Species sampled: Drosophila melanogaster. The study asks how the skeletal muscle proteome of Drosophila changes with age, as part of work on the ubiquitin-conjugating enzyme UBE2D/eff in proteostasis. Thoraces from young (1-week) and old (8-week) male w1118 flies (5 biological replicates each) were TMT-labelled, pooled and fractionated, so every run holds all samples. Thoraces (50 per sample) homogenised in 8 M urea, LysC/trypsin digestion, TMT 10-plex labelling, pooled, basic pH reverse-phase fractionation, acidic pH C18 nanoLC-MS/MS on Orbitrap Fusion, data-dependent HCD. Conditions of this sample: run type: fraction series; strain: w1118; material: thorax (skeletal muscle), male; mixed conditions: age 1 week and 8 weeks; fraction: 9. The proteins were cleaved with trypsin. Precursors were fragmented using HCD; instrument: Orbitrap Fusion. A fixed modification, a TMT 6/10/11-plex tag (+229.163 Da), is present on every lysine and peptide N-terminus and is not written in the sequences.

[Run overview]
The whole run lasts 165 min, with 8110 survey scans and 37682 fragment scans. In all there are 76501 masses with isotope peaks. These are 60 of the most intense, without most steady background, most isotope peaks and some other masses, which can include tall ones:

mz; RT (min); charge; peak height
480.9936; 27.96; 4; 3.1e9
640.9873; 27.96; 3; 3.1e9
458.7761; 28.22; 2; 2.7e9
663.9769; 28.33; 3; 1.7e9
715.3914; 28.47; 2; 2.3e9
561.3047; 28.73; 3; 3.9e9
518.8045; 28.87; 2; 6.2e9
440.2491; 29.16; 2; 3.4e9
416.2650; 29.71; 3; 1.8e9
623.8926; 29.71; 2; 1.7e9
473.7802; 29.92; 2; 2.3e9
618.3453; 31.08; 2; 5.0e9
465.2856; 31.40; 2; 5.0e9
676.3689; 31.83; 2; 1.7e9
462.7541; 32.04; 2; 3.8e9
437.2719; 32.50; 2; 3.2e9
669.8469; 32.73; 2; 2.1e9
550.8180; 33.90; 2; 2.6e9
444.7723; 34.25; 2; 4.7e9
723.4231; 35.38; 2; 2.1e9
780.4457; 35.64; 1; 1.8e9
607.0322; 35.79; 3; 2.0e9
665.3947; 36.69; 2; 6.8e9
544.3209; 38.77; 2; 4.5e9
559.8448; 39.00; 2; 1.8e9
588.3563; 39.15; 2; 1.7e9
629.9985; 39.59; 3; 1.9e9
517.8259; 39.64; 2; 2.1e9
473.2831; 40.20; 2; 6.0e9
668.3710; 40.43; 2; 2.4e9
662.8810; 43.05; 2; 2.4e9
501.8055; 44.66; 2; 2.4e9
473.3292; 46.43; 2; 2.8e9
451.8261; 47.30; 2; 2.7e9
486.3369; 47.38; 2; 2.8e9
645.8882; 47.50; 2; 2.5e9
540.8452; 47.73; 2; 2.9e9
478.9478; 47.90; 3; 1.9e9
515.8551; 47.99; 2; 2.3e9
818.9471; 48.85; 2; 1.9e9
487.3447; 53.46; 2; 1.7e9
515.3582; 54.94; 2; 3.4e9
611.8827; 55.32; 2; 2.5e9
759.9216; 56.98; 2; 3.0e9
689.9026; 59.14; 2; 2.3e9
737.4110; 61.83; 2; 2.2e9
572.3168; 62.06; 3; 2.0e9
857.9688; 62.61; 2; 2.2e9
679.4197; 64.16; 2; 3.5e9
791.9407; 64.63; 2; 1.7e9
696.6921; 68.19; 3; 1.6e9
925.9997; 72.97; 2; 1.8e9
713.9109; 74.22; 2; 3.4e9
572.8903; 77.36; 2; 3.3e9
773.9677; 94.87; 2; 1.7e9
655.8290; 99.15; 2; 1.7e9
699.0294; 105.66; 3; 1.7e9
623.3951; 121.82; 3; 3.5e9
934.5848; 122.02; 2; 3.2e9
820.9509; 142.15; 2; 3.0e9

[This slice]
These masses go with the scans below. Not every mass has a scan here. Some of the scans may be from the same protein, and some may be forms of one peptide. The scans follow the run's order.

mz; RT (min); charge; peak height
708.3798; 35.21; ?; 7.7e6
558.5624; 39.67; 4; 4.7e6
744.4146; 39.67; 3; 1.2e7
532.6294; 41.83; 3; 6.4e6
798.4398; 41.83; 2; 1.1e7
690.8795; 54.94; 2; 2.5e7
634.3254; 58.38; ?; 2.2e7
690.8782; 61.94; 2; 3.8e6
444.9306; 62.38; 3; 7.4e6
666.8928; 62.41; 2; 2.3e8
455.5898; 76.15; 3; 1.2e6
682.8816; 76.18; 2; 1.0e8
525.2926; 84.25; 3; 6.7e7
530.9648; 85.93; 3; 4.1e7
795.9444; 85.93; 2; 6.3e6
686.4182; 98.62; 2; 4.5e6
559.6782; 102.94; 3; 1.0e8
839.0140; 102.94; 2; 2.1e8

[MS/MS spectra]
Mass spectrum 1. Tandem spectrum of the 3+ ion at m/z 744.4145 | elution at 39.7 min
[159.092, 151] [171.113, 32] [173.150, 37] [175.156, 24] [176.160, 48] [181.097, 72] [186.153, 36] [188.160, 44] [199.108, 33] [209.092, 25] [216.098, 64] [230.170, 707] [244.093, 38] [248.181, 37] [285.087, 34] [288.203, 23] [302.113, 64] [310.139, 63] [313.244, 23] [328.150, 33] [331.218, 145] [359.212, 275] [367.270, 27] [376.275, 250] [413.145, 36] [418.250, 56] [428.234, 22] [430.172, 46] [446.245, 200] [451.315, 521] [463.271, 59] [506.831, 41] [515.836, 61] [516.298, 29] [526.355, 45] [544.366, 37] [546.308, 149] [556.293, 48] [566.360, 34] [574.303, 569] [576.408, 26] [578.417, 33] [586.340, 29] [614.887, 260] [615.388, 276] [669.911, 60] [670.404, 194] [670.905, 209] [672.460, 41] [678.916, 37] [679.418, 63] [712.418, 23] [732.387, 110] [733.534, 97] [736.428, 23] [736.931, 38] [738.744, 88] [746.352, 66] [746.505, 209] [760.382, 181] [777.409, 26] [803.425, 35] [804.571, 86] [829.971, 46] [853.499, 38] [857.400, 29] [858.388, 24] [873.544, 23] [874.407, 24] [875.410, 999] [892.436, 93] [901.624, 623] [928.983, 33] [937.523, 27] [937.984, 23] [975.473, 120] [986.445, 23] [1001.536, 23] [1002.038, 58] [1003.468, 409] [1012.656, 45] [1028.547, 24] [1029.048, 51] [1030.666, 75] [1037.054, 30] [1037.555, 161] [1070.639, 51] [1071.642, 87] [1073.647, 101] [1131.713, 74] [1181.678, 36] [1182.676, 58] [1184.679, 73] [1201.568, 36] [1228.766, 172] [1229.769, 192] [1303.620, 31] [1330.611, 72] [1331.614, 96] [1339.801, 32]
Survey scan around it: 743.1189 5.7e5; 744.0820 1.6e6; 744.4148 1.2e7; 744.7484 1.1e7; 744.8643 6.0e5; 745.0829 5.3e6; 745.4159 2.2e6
Peak labels:
376.275 y1+ +K
733.534 y2+ +K
367.270 y2++
804.571 y3+ +A
901.624 y4+ +P
451.315 y4++
1030.666 y5+ +E
515.836 y5++
1131.713 y6+ +T
566.360 y6++
1228.766 y7+ +P
614.887 y7++
678.916 y8++ +Q
736.428 y9++ +D
359.212 b1+ +E
446.245 b2+ +S
574.303 b3+ +Q
760.382 b4+ +W
875.410 b5+ +D
1003.468 b6+ +Q
1201.568 b8+ +PT
1330.611 b9+ +E
1012.656 y5-H2O+
506.831 y5-H2O++
1339.801 y8-NH3+
669.911 y8-H2O++
670.404 y8-NH3++
428.234 b2-H2O+
556.293 b3-H2O+
857.400 b5-H2O+
858.388 b5-NH3+
986.445 b6-NH3+
331.218 a1+
418.250 a2+
546.308 a3+
732.387 a4+
975.473 a6+
738.744 precursor-NH3+++
171.113 PT-CO internal
181.097 PT-H2O internal
199.108 PT internal
216.098 SQ internal
244.093 DQ internal
302.113 WD internal
310.139 PTE-H2O internal
328.150 PTE internal
430.172 QWD internal
526.355 PAK internal
853.499 PTEPAK internal
159.092 imm W
230.170 intact tag
615.388 y7++ iso1
670.905 y8-NH3++ iso1
736.931 y9++ iso1
1229.769 y7+ iso1
1331.614 b9+ iso1
Peptide: ESQWDQPTEPAKK
Estimated confidence: 0.99
Source protein: Putative peptidyl-prolyl cis-trans isomerase dodo (dod, P54353)

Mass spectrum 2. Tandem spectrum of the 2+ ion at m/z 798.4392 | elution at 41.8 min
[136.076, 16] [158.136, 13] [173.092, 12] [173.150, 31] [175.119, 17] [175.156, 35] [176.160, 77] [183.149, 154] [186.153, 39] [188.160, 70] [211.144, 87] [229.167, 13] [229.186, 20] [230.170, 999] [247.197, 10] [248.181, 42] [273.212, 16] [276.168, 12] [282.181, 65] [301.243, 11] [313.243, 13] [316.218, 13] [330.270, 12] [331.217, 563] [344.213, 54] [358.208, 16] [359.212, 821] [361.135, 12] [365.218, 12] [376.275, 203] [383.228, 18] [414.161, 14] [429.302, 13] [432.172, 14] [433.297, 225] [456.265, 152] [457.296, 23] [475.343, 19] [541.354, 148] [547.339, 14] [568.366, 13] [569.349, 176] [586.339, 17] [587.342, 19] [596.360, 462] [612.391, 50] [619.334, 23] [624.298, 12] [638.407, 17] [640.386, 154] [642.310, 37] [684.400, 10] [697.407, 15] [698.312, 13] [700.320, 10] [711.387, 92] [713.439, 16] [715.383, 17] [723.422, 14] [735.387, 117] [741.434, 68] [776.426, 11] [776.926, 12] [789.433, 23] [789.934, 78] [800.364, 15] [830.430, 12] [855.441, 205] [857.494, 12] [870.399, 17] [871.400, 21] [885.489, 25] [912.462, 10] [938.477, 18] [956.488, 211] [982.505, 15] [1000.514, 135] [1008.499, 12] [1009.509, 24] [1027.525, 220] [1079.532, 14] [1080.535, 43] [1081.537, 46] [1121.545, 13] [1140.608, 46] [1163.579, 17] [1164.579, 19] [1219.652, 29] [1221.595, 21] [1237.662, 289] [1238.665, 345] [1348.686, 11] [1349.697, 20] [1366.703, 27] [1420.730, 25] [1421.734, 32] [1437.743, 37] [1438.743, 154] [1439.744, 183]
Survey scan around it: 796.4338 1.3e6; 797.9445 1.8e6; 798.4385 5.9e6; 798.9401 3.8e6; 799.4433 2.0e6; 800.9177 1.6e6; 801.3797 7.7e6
Peak labels:
376.275 y1+ +K
433.297 y2+ +G
596.360 y3+ +Y
711.387 y4+ +D
855.441 y6+ +GS
956.488 y7+ +T
1027.525 y8+ +A
1140.608 y9+ +I
1237.662 y10+ +P
619.334 y10++
359.212 b1+ +E
456.265 b2+ +P
569.349 b3+ +I
640.386 b4+ +A
741.434 b5+ +T
885.489 b7+ +GS
1000.514 b8+ +D
1163.579 b9+ +Y
938.477 y7-H2O+
1009.509 y8-H2O+
1219.652 y10-H2O+
723.422 b5-H2O+
982.505 b8-H2O+
331.217 a1+
541.354 a3+
612.391 a4+
713.439 a5+
857.494 a7+
789.433 precursor-H2O++
173.092 AT internal
183.149 PI-CO internal
211.144 PI internal
282.181 PIA internal
361.135 TGSD internal
383.228 PIAT internal
136.076 imm Y
230.170 intact tag
1164.579 b9+ iso1
1238.665 y10+ iso1
Peptide: EPIATGSDYGK
Estimated confidence: 0.99
Source protein: Spectrin alpha chain (alpha-Spec, P13395)

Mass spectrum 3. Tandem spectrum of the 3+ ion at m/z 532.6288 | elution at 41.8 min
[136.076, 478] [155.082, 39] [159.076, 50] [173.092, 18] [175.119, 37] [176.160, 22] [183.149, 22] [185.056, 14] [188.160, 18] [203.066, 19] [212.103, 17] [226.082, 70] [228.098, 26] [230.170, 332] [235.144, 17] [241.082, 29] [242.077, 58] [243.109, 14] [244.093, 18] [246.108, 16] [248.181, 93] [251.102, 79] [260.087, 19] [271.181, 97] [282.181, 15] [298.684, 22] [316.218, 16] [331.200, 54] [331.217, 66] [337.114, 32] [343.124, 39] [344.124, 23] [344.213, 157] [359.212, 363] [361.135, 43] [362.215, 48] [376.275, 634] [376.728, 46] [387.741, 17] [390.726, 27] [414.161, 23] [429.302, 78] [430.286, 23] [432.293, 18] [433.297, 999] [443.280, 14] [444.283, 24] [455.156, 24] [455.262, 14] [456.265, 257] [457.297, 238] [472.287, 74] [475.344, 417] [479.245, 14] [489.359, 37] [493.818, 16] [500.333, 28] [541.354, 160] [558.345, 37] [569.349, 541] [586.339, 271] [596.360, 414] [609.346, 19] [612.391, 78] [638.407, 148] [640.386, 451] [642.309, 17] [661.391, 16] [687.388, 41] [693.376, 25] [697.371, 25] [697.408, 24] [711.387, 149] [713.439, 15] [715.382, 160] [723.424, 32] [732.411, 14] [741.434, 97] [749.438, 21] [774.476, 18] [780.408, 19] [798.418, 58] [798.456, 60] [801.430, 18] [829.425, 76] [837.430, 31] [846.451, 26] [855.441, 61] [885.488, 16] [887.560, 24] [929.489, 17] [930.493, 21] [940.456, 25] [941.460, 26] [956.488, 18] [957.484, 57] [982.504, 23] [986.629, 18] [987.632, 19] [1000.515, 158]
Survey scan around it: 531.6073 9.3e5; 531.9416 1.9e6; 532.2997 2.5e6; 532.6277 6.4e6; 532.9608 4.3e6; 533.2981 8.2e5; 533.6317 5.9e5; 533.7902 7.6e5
Same neutral mass as scan 2, at another charge and at about the same time. Shared peaks include that scan's b7+, b8+, y1+, y2+, y3+, y4+, y6+ and y7+.
Peak labels:
376.275 y1+ +K
433.297 y2+ +G
596.360 y3+ +Y
298.684 y3++
711.387 y4+ +D
798.418 y5+ +S
855.441 y6+ +G
956.488 y7+ +T
359.212 b1+ +E
456.265 b2+ +P
569.349 b3+ +I
640.386 b4+ +A
741.434 b5+ +T
798.456 b6+ +G
885.488 b7+ +S
1000.515 b8+ +D
693.376 y4-H2O+
780.408 y5-H2O+
837.430 y6-H2O+
723.424 b5-H2O+
982.504 b8-H2O+
331.217 a1+
541.354 a3+
612.391 a4+
713.439 a5+
155.082 AT-H2O internal
159.076 TG internal
173.092 AT internal
185.056 SD-H2O internal
203.066 SD internal
228.098 TGS-H2O internal
242.077 GSD-H2O internal
246.108 TGS internal
260.087 GSD internal
282.181 PIA internal
361.135 TGSD internal
136.076 imm Y
230.170 intact tag
Peptide: EPIATGSDYGK
Estimated confidence: 0.99
Source protein: Spectrin alpha chain (alpha-Spec, P13395)

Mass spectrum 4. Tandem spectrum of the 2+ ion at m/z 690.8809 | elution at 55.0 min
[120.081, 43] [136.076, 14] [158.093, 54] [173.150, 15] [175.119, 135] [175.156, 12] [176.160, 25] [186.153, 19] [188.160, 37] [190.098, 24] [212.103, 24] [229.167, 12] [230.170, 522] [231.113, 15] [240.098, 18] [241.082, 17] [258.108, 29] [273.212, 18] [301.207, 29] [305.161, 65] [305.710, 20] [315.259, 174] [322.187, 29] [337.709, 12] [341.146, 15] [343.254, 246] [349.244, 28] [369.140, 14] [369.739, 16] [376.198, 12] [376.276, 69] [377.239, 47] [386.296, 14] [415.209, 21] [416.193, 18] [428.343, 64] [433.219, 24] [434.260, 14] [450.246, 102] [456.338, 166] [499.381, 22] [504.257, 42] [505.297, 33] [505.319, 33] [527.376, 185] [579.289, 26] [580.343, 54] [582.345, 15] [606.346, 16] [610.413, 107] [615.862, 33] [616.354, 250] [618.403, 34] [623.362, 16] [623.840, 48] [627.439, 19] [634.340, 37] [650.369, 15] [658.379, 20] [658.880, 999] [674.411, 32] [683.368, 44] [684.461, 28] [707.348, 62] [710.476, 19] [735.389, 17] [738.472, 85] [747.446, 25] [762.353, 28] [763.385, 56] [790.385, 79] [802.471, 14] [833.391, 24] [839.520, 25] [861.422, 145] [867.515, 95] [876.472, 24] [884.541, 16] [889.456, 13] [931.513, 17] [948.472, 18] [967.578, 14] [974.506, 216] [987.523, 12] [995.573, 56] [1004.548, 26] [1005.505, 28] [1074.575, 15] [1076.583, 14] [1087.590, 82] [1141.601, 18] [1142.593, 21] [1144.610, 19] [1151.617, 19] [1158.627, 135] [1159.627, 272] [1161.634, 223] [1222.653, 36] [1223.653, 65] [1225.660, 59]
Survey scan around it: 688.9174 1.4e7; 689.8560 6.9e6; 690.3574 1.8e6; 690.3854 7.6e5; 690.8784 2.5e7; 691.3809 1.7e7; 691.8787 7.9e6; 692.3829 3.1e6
Peak labels:
175.119 y1+ +R
322.187 y2+ +F
450.246 y3+ +Q
579.289 y4+ +E
707.348 y5+ +Q
343.254 b1+ +L
456.338 b2+ +L
527.376 b3+ +A
674.411 b4+ +M(ox)
802.471 b5+ +Q
931.513 b6+ +E
158.093 y1-NH3+
305.161 y2-NH3+
433.219 y3-NH3+
790.385 y6-CH4SO+
861.422 y7-CH4SO+
974.506 y8-CH4SO+
610.413 b4-CH4SO+
738.472 b5-CH4SO+
867.515 b6-CH4SO+
995.573 b7-CH4SO+
315.259 a1+
428.343 a2+
499.381 a3+
658.880 precursor-CH4SO++
120.081 imm F
230.170 intact tag
Peptide: LLAM(ox)QEQFR
Estimated confidence: 0.99
Source protein: Spectrin alpha chain (alpha-Spec, P13395)

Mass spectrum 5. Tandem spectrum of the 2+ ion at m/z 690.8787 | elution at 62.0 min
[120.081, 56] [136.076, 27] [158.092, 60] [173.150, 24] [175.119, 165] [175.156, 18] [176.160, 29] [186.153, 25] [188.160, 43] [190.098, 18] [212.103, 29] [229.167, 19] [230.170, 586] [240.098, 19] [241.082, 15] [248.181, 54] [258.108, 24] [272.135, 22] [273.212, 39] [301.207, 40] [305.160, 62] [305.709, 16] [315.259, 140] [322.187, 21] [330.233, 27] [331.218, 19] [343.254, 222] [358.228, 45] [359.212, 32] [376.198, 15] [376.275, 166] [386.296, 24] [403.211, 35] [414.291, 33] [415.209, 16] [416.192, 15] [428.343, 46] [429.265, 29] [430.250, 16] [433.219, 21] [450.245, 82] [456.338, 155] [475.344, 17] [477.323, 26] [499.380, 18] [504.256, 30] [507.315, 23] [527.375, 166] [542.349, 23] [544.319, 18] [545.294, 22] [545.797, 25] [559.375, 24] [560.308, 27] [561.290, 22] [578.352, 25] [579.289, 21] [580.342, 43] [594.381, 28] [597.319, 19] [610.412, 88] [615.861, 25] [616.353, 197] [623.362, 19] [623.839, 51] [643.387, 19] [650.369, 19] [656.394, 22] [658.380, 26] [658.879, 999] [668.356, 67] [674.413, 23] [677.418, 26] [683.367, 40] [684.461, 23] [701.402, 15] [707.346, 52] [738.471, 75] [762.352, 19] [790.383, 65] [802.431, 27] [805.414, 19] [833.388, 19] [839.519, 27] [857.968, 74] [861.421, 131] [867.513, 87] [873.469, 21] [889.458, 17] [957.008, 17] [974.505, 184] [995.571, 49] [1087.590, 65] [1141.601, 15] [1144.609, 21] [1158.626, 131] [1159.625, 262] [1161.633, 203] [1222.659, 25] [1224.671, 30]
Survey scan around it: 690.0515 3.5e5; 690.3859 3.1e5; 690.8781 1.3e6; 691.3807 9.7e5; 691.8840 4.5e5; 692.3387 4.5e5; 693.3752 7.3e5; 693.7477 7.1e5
Same precursor as scan 4, but 7 min later. Shared peaks include that scan's b2+, b3+, b4+, y1+, y2+, y3+, y4+ and y5+.
Peak labels:
175.119 y1+ +R
322.187 y2+ +F
450.245 y3+ +Q
579.289 y4+ +E
707.346 y5+ +Q
343.254 b1+ +L
456.338 b2+ +L
527.375 b3+ +A
674.413 b4+ +M(ox)
158.092 y1-NH3+
305.160 y2-NH3+
433.219 y3-NH3+
790.383 y6-CH4SO+
861.421 y7-CH4SO+
974.505 y8-CH4SO+
610.412 b4-CH4SO+
656.394 b4-H2O+
738.471 b5-CH4SO+
867.513 b6-CH4SO+
995.571 b7-CH4SO+
315.259 a1+
428.343 a2+
499.380 a3+
658.879 precursor-CH4SO++
120.081 imm F
230.170 intact tag
Peptide: LLAM(ox)QEQFR
Estimated confidence: 0.99
Source protein: Spectrin alpha chain (alpha-Spec, P13395)

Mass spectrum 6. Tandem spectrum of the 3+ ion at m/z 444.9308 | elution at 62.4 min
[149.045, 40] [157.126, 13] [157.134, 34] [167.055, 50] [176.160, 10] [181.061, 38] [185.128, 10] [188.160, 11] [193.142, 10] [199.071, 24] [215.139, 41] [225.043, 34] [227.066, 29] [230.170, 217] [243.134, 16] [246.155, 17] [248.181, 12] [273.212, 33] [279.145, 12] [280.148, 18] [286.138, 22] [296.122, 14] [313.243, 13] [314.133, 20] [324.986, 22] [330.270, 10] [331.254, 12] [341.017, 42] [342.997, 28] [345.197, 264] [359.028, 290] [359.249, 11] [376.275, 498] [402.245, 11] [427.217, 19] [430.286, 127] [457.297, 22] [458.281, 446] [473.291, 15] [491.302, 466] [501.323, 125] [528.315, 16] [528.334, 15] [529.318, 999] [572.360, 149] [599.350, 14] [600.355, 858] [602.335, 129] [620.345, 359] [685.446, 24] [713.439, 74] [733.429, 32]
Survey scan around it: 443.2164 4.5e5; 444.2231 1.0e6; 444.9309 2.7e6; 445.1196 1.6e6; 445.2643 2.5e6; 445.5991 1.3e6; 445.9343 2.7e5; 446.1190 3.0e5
Peak labels:
376.275 y1+ +K
491.302 y2+ +D
246.155 y2++
620.345 y3+ +E
733.429 y4+ +L
345.197 b1+ +D
458.281 b2+ +L
529.318 b3+ +A
600.355 b4+ +A
713.439 b5+ +L
359.249 y1-NH3+
473.291 y2-H2O+
602.335 y3-H2O+
430.286 a2+
501.323 a3+
572.360 a4+
685.446 a5+
157.134 LA-CO internal
185.128 LA internal
215.139 LE-CO internal
243.134 LE internal
230.170 intact tag
Peptide: DLAALEDK
Estimated confidence: 0.99
Source protein: Spectrin alpha chain (alpha-Spec, P13395)

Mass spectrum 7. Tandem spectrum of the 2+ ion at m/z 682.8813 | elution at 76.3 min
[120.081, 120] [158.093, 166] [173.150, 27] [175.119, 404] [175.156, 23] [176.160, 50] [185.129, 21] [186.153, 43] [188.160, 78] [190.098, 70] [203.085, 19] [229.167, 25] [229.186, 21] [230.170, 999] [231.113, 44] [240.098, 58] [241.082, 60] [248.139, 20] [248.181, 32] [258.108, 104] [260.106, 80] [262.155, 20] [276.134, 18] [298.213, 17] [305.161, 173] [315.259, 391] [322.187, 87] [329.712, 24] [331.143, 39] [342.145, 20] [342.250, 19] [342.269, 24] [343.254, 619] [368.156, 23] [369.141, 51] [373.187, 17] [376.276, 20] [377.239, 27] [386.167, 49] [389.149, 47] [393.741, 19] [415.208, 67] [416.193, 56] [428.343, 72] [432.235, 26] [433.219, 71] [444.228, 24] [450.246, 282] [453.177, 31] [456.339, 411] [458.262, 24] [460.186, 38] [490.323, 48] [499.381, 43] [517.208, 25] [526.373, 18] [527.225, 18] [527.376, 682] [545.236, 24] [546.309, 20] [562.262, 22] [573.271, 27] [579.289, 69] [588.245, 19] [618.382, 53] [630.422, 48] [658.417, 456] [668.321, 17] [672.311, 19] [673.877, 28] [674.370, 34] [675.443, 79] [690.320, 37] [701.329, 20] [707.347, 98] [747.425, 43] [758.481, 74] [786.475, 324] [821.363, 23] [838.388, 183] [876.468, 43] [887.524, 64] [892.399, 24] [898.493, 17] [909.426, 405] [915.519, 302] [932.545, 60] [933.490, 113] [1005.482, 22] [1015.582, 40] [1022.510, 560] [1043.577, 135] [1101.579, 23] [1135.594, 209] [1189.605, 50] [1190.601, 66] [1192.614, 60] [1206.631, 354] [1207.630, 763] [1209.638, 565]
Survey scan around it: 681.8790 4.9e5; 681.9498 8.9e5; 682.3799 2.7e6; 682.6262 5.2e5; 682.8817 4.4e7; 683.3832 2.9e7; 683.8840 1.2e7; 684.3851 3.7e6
Relative to scan 5, the neutral mass is about 15.99 Da lighter. Recurring here: scan 5's b1+, b2+, b3+, y1+, y2+, y3+, y4+ and y5+. Shifted by that mass: scan 5's b4+ to 658.417.
Peak labels:
175.119 y1+ +R
322.187 y2+ +F
450.246 y3+ +Q
579.289 y4+ +E
707.347 y5+ +Q
838.388 y6+ +M
909.426 y7+ +A
1022.510 y8+ +L
343.254 b1+ +L
456.339 b2+ +L
527.376 b3+ +A
658.417 b4+ +M
786.475 b5+ +Q
915.519 b6+ +E
1043.577 b7+ +Q
158.093 y1-NH3+
305.161 y2-NH3+
432.235 y3-H2O+
433.219 y3-NH3+
562.262 y4-NH3+
690.320 y5-NH3+
821.363 y6-NH3+
892.399 y7-NH3+
1005.482 y8-NH3+
898.493 b6-NH3+
315.259 a1+
428.343 a2+
499.381 a3+
630.422 a4+
758.481 a5+
887.524 a6+
1015.582 a7+
673.877 precursor-H2O++
674.370 precursor-NH3++
185.129 LA internal
203.085 AM internal
240.098 QE-H2O internal
248.139 QF-CO internal
258.108 QE internal
260.106 MQ internal
276.134 QF internal
331.143 AMQ internal
368.156 QEQ-H2O internal
386.167 QEQ internal
389.149 MQE internal
444.228 LAMQ internal
460.186 AMQE internal
517.208 MQEQ internal
120.081 imm F
230.170 intact tag
Peptide: LLAMQEQFR
Estimated confidence: 0.99
Source protein: Spectrin alpha chain (alpha-Spec, P13395)

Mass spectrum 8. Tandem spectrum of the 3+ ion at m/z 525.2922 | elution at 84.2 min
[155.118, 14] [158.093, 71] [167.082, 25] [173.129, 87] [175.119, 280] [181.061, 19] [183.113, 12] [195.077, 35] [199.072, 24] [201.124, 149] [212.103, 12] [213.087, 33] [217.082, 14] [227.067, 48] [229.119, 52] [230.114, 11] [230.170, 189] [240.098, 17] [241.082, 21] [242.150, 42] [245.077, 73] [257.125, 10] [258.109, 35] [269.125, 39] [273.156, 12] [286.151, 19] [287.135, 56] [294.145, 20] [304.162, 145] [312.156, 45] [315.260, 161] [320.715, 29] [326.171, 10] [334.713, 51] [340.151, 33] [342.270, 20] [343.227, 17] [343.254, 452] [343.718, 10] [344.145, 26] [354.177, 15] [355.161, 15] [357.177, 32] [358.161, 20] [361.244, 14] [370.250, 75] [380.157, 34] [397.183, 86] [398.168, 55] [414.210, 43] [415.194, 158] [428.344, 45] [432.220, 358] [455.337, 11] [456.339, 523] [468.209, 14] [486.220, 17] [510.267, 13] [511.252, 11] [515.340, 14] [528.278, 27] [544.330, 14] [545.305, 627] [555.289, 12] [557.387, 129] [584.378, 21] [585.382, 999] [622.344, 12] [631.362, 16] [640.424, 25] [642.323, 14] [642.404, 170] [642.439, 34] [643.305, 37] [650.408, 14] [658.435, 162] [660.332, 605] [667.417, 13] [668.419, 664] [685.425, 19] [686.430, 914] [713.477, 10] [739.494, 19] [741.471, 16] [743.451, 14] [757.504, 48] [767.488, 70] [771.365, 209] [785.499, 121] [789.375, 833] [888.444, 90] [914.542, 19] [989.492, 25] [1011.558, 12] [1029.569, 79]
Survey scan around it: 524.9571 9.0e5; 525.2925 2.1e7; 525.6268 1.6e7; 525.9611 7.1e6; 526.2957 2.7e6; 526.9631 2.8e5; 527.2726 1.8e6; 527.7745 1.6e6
Peak labels:
175.119 y1+ +R
304.162 y2+ +E
432.220 y3+ +Q
545.305 y4+ +I
273.156 y4++
660.332 y5+ +D
789.375 y6+ +E
888.444 y7+ +V
989.492 y8+ +T
343.254 b1+ +I
456.339 b2+ +L
585.382 b3+ +E
686.430 b4+ +T
785.499 b5+ +V
914.542 b6+ +E
1029.569 b7+ +D
158.093 y1-NH3+
286.151 y2-H2O+
287.135 y2-NH3+
414.210 y3-H2O+
415.194 y3-NH3+
528.278 y4-NH3+
642.323 y5-H2O+
643.305 y5-NH3+
771.365 y6-H2O+
668.419 b4-H2O+
767.488 b5-H2O+
1011.558 b7-H2O+
315.260 a1+
428.344 a2+
557.387 a3+
658.435 a4+
757.504 a5+
173.129 TV-CO internal
183.113 TV-H2O internal
201.124 TV internal
217.082 ED-CO internal
227.067 ED-H2O internal
229.119 VE internal
230.114 QE-CO internal
240.098 QE-H2O internal
242.150 IQ internal
245.077 ED internal
258.109 QE internal
340.151 EDI-H2O internal
344.145 VED internal
357.177 DIQ internal
358.161 EDI internal
486.220 EDIQ internal
230.170 intact tag
Peptide: ILETVEDIQER
Estimated confidence: 0.99
Source protein: Spectrin alpha chain (alpha-Spec, P13395)

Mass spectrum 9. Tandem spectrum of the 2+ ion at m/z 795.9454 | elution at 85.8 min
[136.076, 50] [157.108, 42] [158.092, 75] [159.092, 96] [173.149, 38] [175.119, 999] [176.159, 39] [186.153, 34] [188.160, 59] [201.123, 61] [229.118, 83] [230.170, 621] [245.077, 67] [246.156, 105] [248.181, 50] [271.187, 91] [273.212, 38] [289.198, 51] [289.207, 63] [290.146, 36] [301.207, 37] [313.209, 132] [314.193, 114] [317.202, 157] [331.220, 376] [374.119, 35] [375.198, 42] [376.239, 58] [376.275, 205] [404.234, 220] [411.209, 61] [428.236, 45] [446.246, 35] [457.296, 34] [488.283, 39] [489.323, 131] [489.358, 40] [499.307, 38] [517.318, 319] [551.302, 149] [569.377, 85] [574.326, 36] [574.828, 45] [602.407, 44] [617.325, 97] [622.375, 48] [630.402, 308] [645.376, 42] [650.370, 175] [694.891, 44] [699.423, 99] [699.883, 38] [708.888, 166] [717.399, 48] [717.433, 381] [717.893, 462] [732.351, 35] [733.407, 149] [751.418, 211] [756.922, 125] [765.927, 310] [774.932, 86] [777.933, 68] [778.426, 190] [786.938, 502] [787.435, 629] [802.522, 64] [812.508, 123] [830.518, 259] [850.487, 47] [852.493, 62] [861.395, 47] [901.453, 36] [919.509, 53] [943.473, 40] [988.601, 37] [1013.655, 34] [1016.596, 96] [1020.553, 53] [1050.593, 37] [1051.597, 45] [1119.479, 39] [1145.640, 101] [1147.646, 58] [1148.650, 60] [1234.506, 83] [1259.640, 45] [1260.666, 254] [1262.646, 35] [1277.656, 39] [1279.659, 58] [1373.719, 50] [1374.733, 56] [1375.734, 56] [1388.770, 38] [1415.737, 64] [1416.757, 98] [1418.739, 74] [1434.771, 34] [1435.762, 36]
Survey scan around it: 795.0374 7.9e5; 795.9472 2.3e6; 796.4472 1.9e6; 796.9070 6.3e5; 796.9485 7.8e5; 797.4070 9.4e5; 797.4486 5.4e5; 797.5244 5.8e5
Peak labels:
175.119 y1+ +R
331.220 y2+ +R
446.246 y3+ +D
317.202 b1+ +S
404.234 b2+ +S
517.318 b3+ +L
630.402 b4+ +L
717.433 b5+ +S
830.518 b6+ +L
1016.596 b7+ +W
1145.640 b8+ +E
1260.666 b9+ +D
1416.757 b10+ +R
708.888 b10++
157.108 y1-H2O+
158.092 y1-NH3+
313.209 y2-H2O+
314.193 y2-NH3+
428.236 y3-H2O+
943.473 y7-H2O+
499.307 b3-H2O+
699.423 b5-H2O+
812.508 b6-H2O+
699.883 b10-H2O++
289.207 a1+
376.239 a2+
489.323 a3+
602.407 a4+
802.522 a6+
988.601 a7+
1388.770 a10+
786.938 precursor-H2O++
787.435 precursor-NH3++
201.123 SL internal
245.077 ED internal
159.092 imm W
230.170 intact tag
Peptide: SSLLSLWEDRR
Estimated confidence: 0.99
Source protein: Spectrin alpha chain (alpha-Spec, P13395)

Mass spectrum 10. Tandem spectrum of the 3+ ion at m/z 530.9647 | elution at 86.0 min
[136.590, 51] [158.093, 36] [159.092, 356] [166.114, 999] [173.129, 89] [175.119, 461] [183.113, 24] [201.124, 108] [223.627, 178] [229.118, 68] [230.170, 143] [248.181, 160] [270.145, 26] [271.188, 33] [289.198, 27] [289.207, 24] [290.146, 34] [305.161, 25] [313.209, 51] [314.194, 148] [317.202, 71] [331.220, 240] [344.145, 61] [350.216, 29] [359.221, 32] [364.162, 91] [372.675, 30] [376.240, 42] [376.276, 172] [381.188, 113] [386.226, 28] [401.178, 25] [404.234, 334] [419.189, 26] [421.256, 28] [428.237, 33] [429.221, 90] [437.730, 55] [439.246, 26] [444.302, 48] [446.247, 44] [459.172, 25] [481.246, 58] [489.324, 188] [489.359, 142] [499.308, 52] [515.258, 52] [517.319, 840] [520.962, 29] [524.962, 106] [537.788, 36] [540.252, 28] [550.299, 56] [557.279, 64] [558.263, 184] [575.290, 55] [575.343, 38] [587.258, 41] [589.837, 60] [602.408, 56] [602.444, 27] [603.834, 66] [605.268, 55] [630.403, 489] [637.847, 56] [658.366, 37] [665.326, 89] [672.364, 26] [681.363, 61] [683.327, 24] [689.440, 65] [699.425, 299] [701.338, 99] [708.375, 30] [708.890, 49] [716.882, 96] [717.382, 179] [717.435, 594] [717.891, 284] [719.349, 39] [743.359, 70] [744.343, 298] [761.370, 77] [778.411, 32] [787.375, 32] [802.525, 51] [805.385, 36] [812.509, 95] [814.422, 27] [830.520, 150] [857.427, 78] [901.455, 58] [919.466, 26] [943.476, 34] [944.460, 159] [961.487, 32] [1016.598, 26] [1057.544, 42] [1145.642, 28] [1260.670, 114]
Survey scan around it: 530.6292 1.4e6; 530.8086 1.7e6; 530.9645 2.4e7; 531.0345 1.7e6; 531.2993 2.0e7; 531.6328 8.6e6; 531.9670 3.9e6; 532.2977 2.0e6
The same neutral mass as scan 9, at another charge and at about the same time. Shared peaks include scan 9's b6+, b7+, b8+, b9+, b10++, y1+, y2+ and y3+.
Peak labels:
175.119 y1+ +R
331.220 y2+ +R
166.114 y2++
446.247 y3+ +D
223.627 y3++
575.290 y4+ +E
761.370 y5+ +W
381.188 y5++
437.730 y6++ +L
961.487 y7+ +S
481.246 y7++
537.788 y8++ +L
637.847 y10++ +SL
317.202 b1+ +S
404.234 b2+ +S
517.319 b3+ +L
630.403 b4+ +L
717.435 b5+ +S
830.520 b6+ +L
1016.598 b7+ +W
1145.642 b8+ +E
1260.670 b9+ +D
708.890 b10++ +R
158.093 y1-NH3+
313.209 y2-H2O+
314.194 y2-NH3+
428.237 y3-H2O+
429.221 y3-NH3+
557.279 y4-H2O+
558.263 y4-NH3+
743.359 y5-H2O+
744.343 y5-NH3+
372.675 y5-NH3++
857.427 y6-NH3+
943.476 y7-H2O+
944.460 y7-NH3+
1057.544 y8-NH3+
386.226 b2-H2O+
499.308 b3-H2O+
699.425 b5-H2O+
812.509 b6-H2O+
289.207 a1+
376.240 a2+
489.324 a3+
602.408 a4+
689.440 a5+
802.525 a6+
524.962 precursor-H2O+++
173.129 SL-CO internal
183.113 SL-H2O internal
201.124 SL internal
401.178 EDR internal
587.258 WEDR internal
159.092 imm W
230.170 intact tag
Peptide: SSLLSLWEDRR
Estimated confidence: 0.99
Source protein: Spectrin alpha chain (alpha-Spec, P13395)

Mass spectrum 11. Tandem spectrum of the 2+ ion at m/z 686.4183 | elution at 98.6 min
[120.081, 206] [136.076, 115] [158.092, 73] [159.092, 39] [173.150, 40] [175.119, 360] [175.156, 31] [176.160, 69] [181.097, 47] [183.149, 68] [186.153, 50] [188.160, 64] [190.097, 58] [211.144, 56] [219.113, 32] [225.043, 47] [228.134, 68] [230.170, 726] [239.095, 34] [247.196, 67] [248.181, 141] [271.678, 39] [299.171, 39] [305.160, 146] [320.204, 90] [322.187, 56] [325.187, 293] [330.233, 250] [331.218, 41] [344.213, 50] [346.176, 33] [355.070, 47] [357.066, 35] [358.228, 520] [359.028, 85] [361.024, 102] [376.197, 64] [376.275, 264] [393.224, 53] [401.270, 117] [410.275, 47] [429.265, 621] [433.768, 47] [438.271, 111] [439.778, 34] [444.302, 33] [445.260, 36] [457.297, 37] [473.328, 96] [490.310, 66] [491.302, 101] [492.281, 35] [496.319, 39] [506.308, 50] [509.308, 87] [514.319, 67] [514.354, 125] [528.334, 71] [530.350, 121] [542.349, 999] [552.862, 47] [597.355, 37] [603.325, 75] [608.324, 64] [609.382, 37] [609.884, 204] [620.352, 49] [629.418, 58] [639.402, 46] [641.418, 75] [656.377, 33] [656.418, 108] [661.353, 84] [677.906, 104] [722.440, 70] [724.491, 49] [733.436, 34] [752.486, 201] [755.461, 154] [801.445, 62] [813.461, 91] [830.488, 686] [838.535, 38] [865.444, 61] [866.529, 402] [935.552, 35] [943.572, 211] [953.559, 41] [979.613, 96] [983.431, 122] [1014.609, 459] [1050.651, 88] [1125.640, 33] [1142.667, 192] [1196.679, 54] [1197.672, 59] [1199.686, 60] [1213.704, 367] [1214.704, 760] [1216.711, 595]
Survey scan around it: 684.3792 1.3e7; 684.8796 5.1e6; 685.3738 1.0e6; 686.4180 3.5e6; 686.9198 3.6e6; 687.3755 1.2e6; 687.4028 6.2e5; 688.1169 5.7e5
Peak labels:
175.119 y1+ +R
322.187 y2+ +F
393.224 y3+ +A
506.308 y4+ +L
620.352 y5+ +N
733.436 y6+ +I
830.488 y7+ +P
943.572 y8+ +L
1014.609 y9+ +A
358.228 b1+ +Q
429.265 b2+ +A
542.349 b3+ +L
639.402 b4+ +P
752.486 b5+ +I
866.529 b6+ +N
979.613 b7+ +L
1050.651 b8+ +A
158.092 y1-NH3+
305.160 y2-NH3+
376.197 y3-NH3+
603.325 y5-NH3+
813.461 y7-NH3+
330.233 a1+
401.270 a2+
514.354 a3+
724.491 a5+
838.535 a6+
677.906 precursor-NH3++
183.149 LP-CO internal
211.144 LP internal
219.113 AF internal
228.134 IN internal
299.171 NLA internal
325.187 PIN internal
438.271 LPIN internal
509.308 PINLA internal
656.377 PINLAF internal
120.081 imm F
230.170 intact tag
Peptide: QALPINLAFR
Estimated confidence: 0.99
Source protein: Interleukin enhancer-binding factor 2 homolog (CG5641, Q9VG73)

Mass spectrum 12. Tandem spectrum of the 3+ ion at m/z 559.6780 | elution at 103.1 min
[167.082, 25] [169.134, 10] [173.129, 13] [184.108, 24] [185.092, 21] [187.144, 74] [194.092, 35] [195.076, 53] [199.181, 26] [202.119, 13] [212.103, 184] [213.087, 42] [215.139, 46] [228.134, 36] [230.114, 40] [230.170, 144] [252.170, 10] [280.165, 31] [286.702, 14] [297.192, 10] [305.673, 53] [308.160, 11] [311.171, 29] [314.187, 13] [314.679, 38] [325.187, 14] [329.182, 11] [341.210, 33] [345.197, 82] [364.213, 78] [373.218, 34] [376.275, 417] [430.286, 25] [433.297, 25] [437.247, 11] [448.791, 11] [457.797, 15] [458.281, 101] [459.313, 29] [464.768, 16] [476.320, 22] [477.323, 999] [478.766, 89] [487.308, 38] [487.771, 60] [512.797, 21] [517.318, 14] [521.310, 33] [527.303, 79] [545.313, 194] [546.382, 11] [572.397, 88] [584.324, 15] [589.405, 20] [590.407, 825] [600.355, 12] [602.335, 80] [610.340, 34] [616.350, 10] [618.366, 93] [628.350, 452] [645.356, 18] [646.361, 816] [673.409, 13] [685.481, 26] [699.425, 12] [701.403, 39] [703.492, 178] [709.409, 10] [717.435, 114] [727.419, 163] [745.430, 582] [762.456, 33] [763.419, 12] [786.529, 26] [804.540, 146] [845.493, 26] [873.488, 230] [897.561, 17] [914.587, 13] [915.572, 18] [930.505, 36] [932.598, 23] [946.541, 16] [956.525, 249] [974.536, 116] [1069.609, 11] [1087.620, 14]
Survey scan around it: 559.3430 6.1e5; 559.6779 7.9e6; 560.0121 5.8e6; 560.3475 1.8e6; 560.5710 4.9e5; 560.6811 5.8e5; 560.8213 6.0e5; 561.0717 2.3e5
Peak labels:
376.275 y1+ +K
477.323 y2+ +T
590.407 y3+ +L
703.492 y4+ +L
804.540 y5+ +T
932.598 y6+ +Q
345.197 b1+ +D
458.281 b2+ +L
545.313 b3+ +S
646.361 b4+ +T
745.430 b5+ +V
873.488 b6+ +Q
974.536 b7+ +T
1087.620 b8+ +L
459.313 y2-H2O+
572.397 y3-H2O+
286.702 y3-H2O++
685.481 y4-H2O+
786.529 y5-H2O+
914.587 y6-H2O+
915.572 y6-NH3+
457.797 y6-H2O++
527.303 b3-H2O+
628.350 b4-H2O+
727.419 b5-H2O+
956.525 b7-H2O+
1069.609 b8-H2O+
430.286 a2+
517.318 a3+
618.366 a4+
717.435 a5+
845.493 a6+
946.541 a7+
187.144 TL-CO internal
202.119 QT-CO internal
212.103 QT-H2O internal
215.139 TL internal
228.134 VQ internal
230.114 QT internal
311.171 TVQ-H2O internal
329.182 TVQ internal
230.170 intact tag
Peptide: DLSTVQTLLTK
Estimated confidence: 0.99
Source protein: Spectrin alpha chain (alpha-Spec, P13395)

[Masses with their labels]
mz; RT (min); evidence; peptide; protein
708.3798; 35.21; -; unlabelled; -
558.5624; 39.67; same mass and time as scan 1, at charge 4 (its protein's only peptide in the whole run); ESQWDQPTEPAKK; dod (rests on one peptide)
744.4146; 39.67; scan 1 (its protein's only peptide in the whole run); ESQWDQPTEPAKK; dod (rests on one peptide)
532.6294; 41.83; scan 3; EPIATGSDYGK; alpha-Spec
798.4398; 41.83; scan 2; EPIATGSDYGK; alpha-Spec
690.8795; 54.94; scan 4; LLAM(ox)QEQFR; alpha-Spec
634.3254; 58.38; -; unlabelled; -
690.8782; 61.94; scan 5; LLAM(ox)QEQFR; alpha-Spec
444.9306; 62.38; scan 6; DLAALEDK; alpha-Spec
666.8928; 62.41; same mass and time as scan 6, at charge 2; DLAALEDK; alpha-Spec
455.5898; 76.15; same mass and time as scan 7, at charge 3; LLAMQEQFR; alpha-Spec
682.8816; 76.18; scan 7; LLAMQEQFR; alpha-Spec
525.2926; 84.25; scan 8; ILETVEDIQER; alpha-Spec
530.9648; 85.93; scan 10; SSLLSLWEDRR; alpha-Spec
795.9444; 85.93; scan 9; SSLLSLWEDRR; alpha-Spec
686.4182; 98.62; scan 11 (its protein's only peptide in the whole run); QALPINLAFR; CG5641 (rests on one peptide)
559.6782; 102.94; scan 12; DLSTVQTLLTK; alpha-Spec
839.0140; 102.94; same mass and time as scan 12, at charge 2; DLSTVQTLLTK; alpha-Spec

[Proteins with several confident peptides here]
- Scans 2, 3, 4, 5, 6, 7, 8, 9, 10 and 12: 6 peptides of Spectrin alpha chain (alpha-Spec, P13395). These scans cover residues 11-21, 306-313, 453-463, 913-923, 1955-1965 and 2027-2035 of its 2415 residues.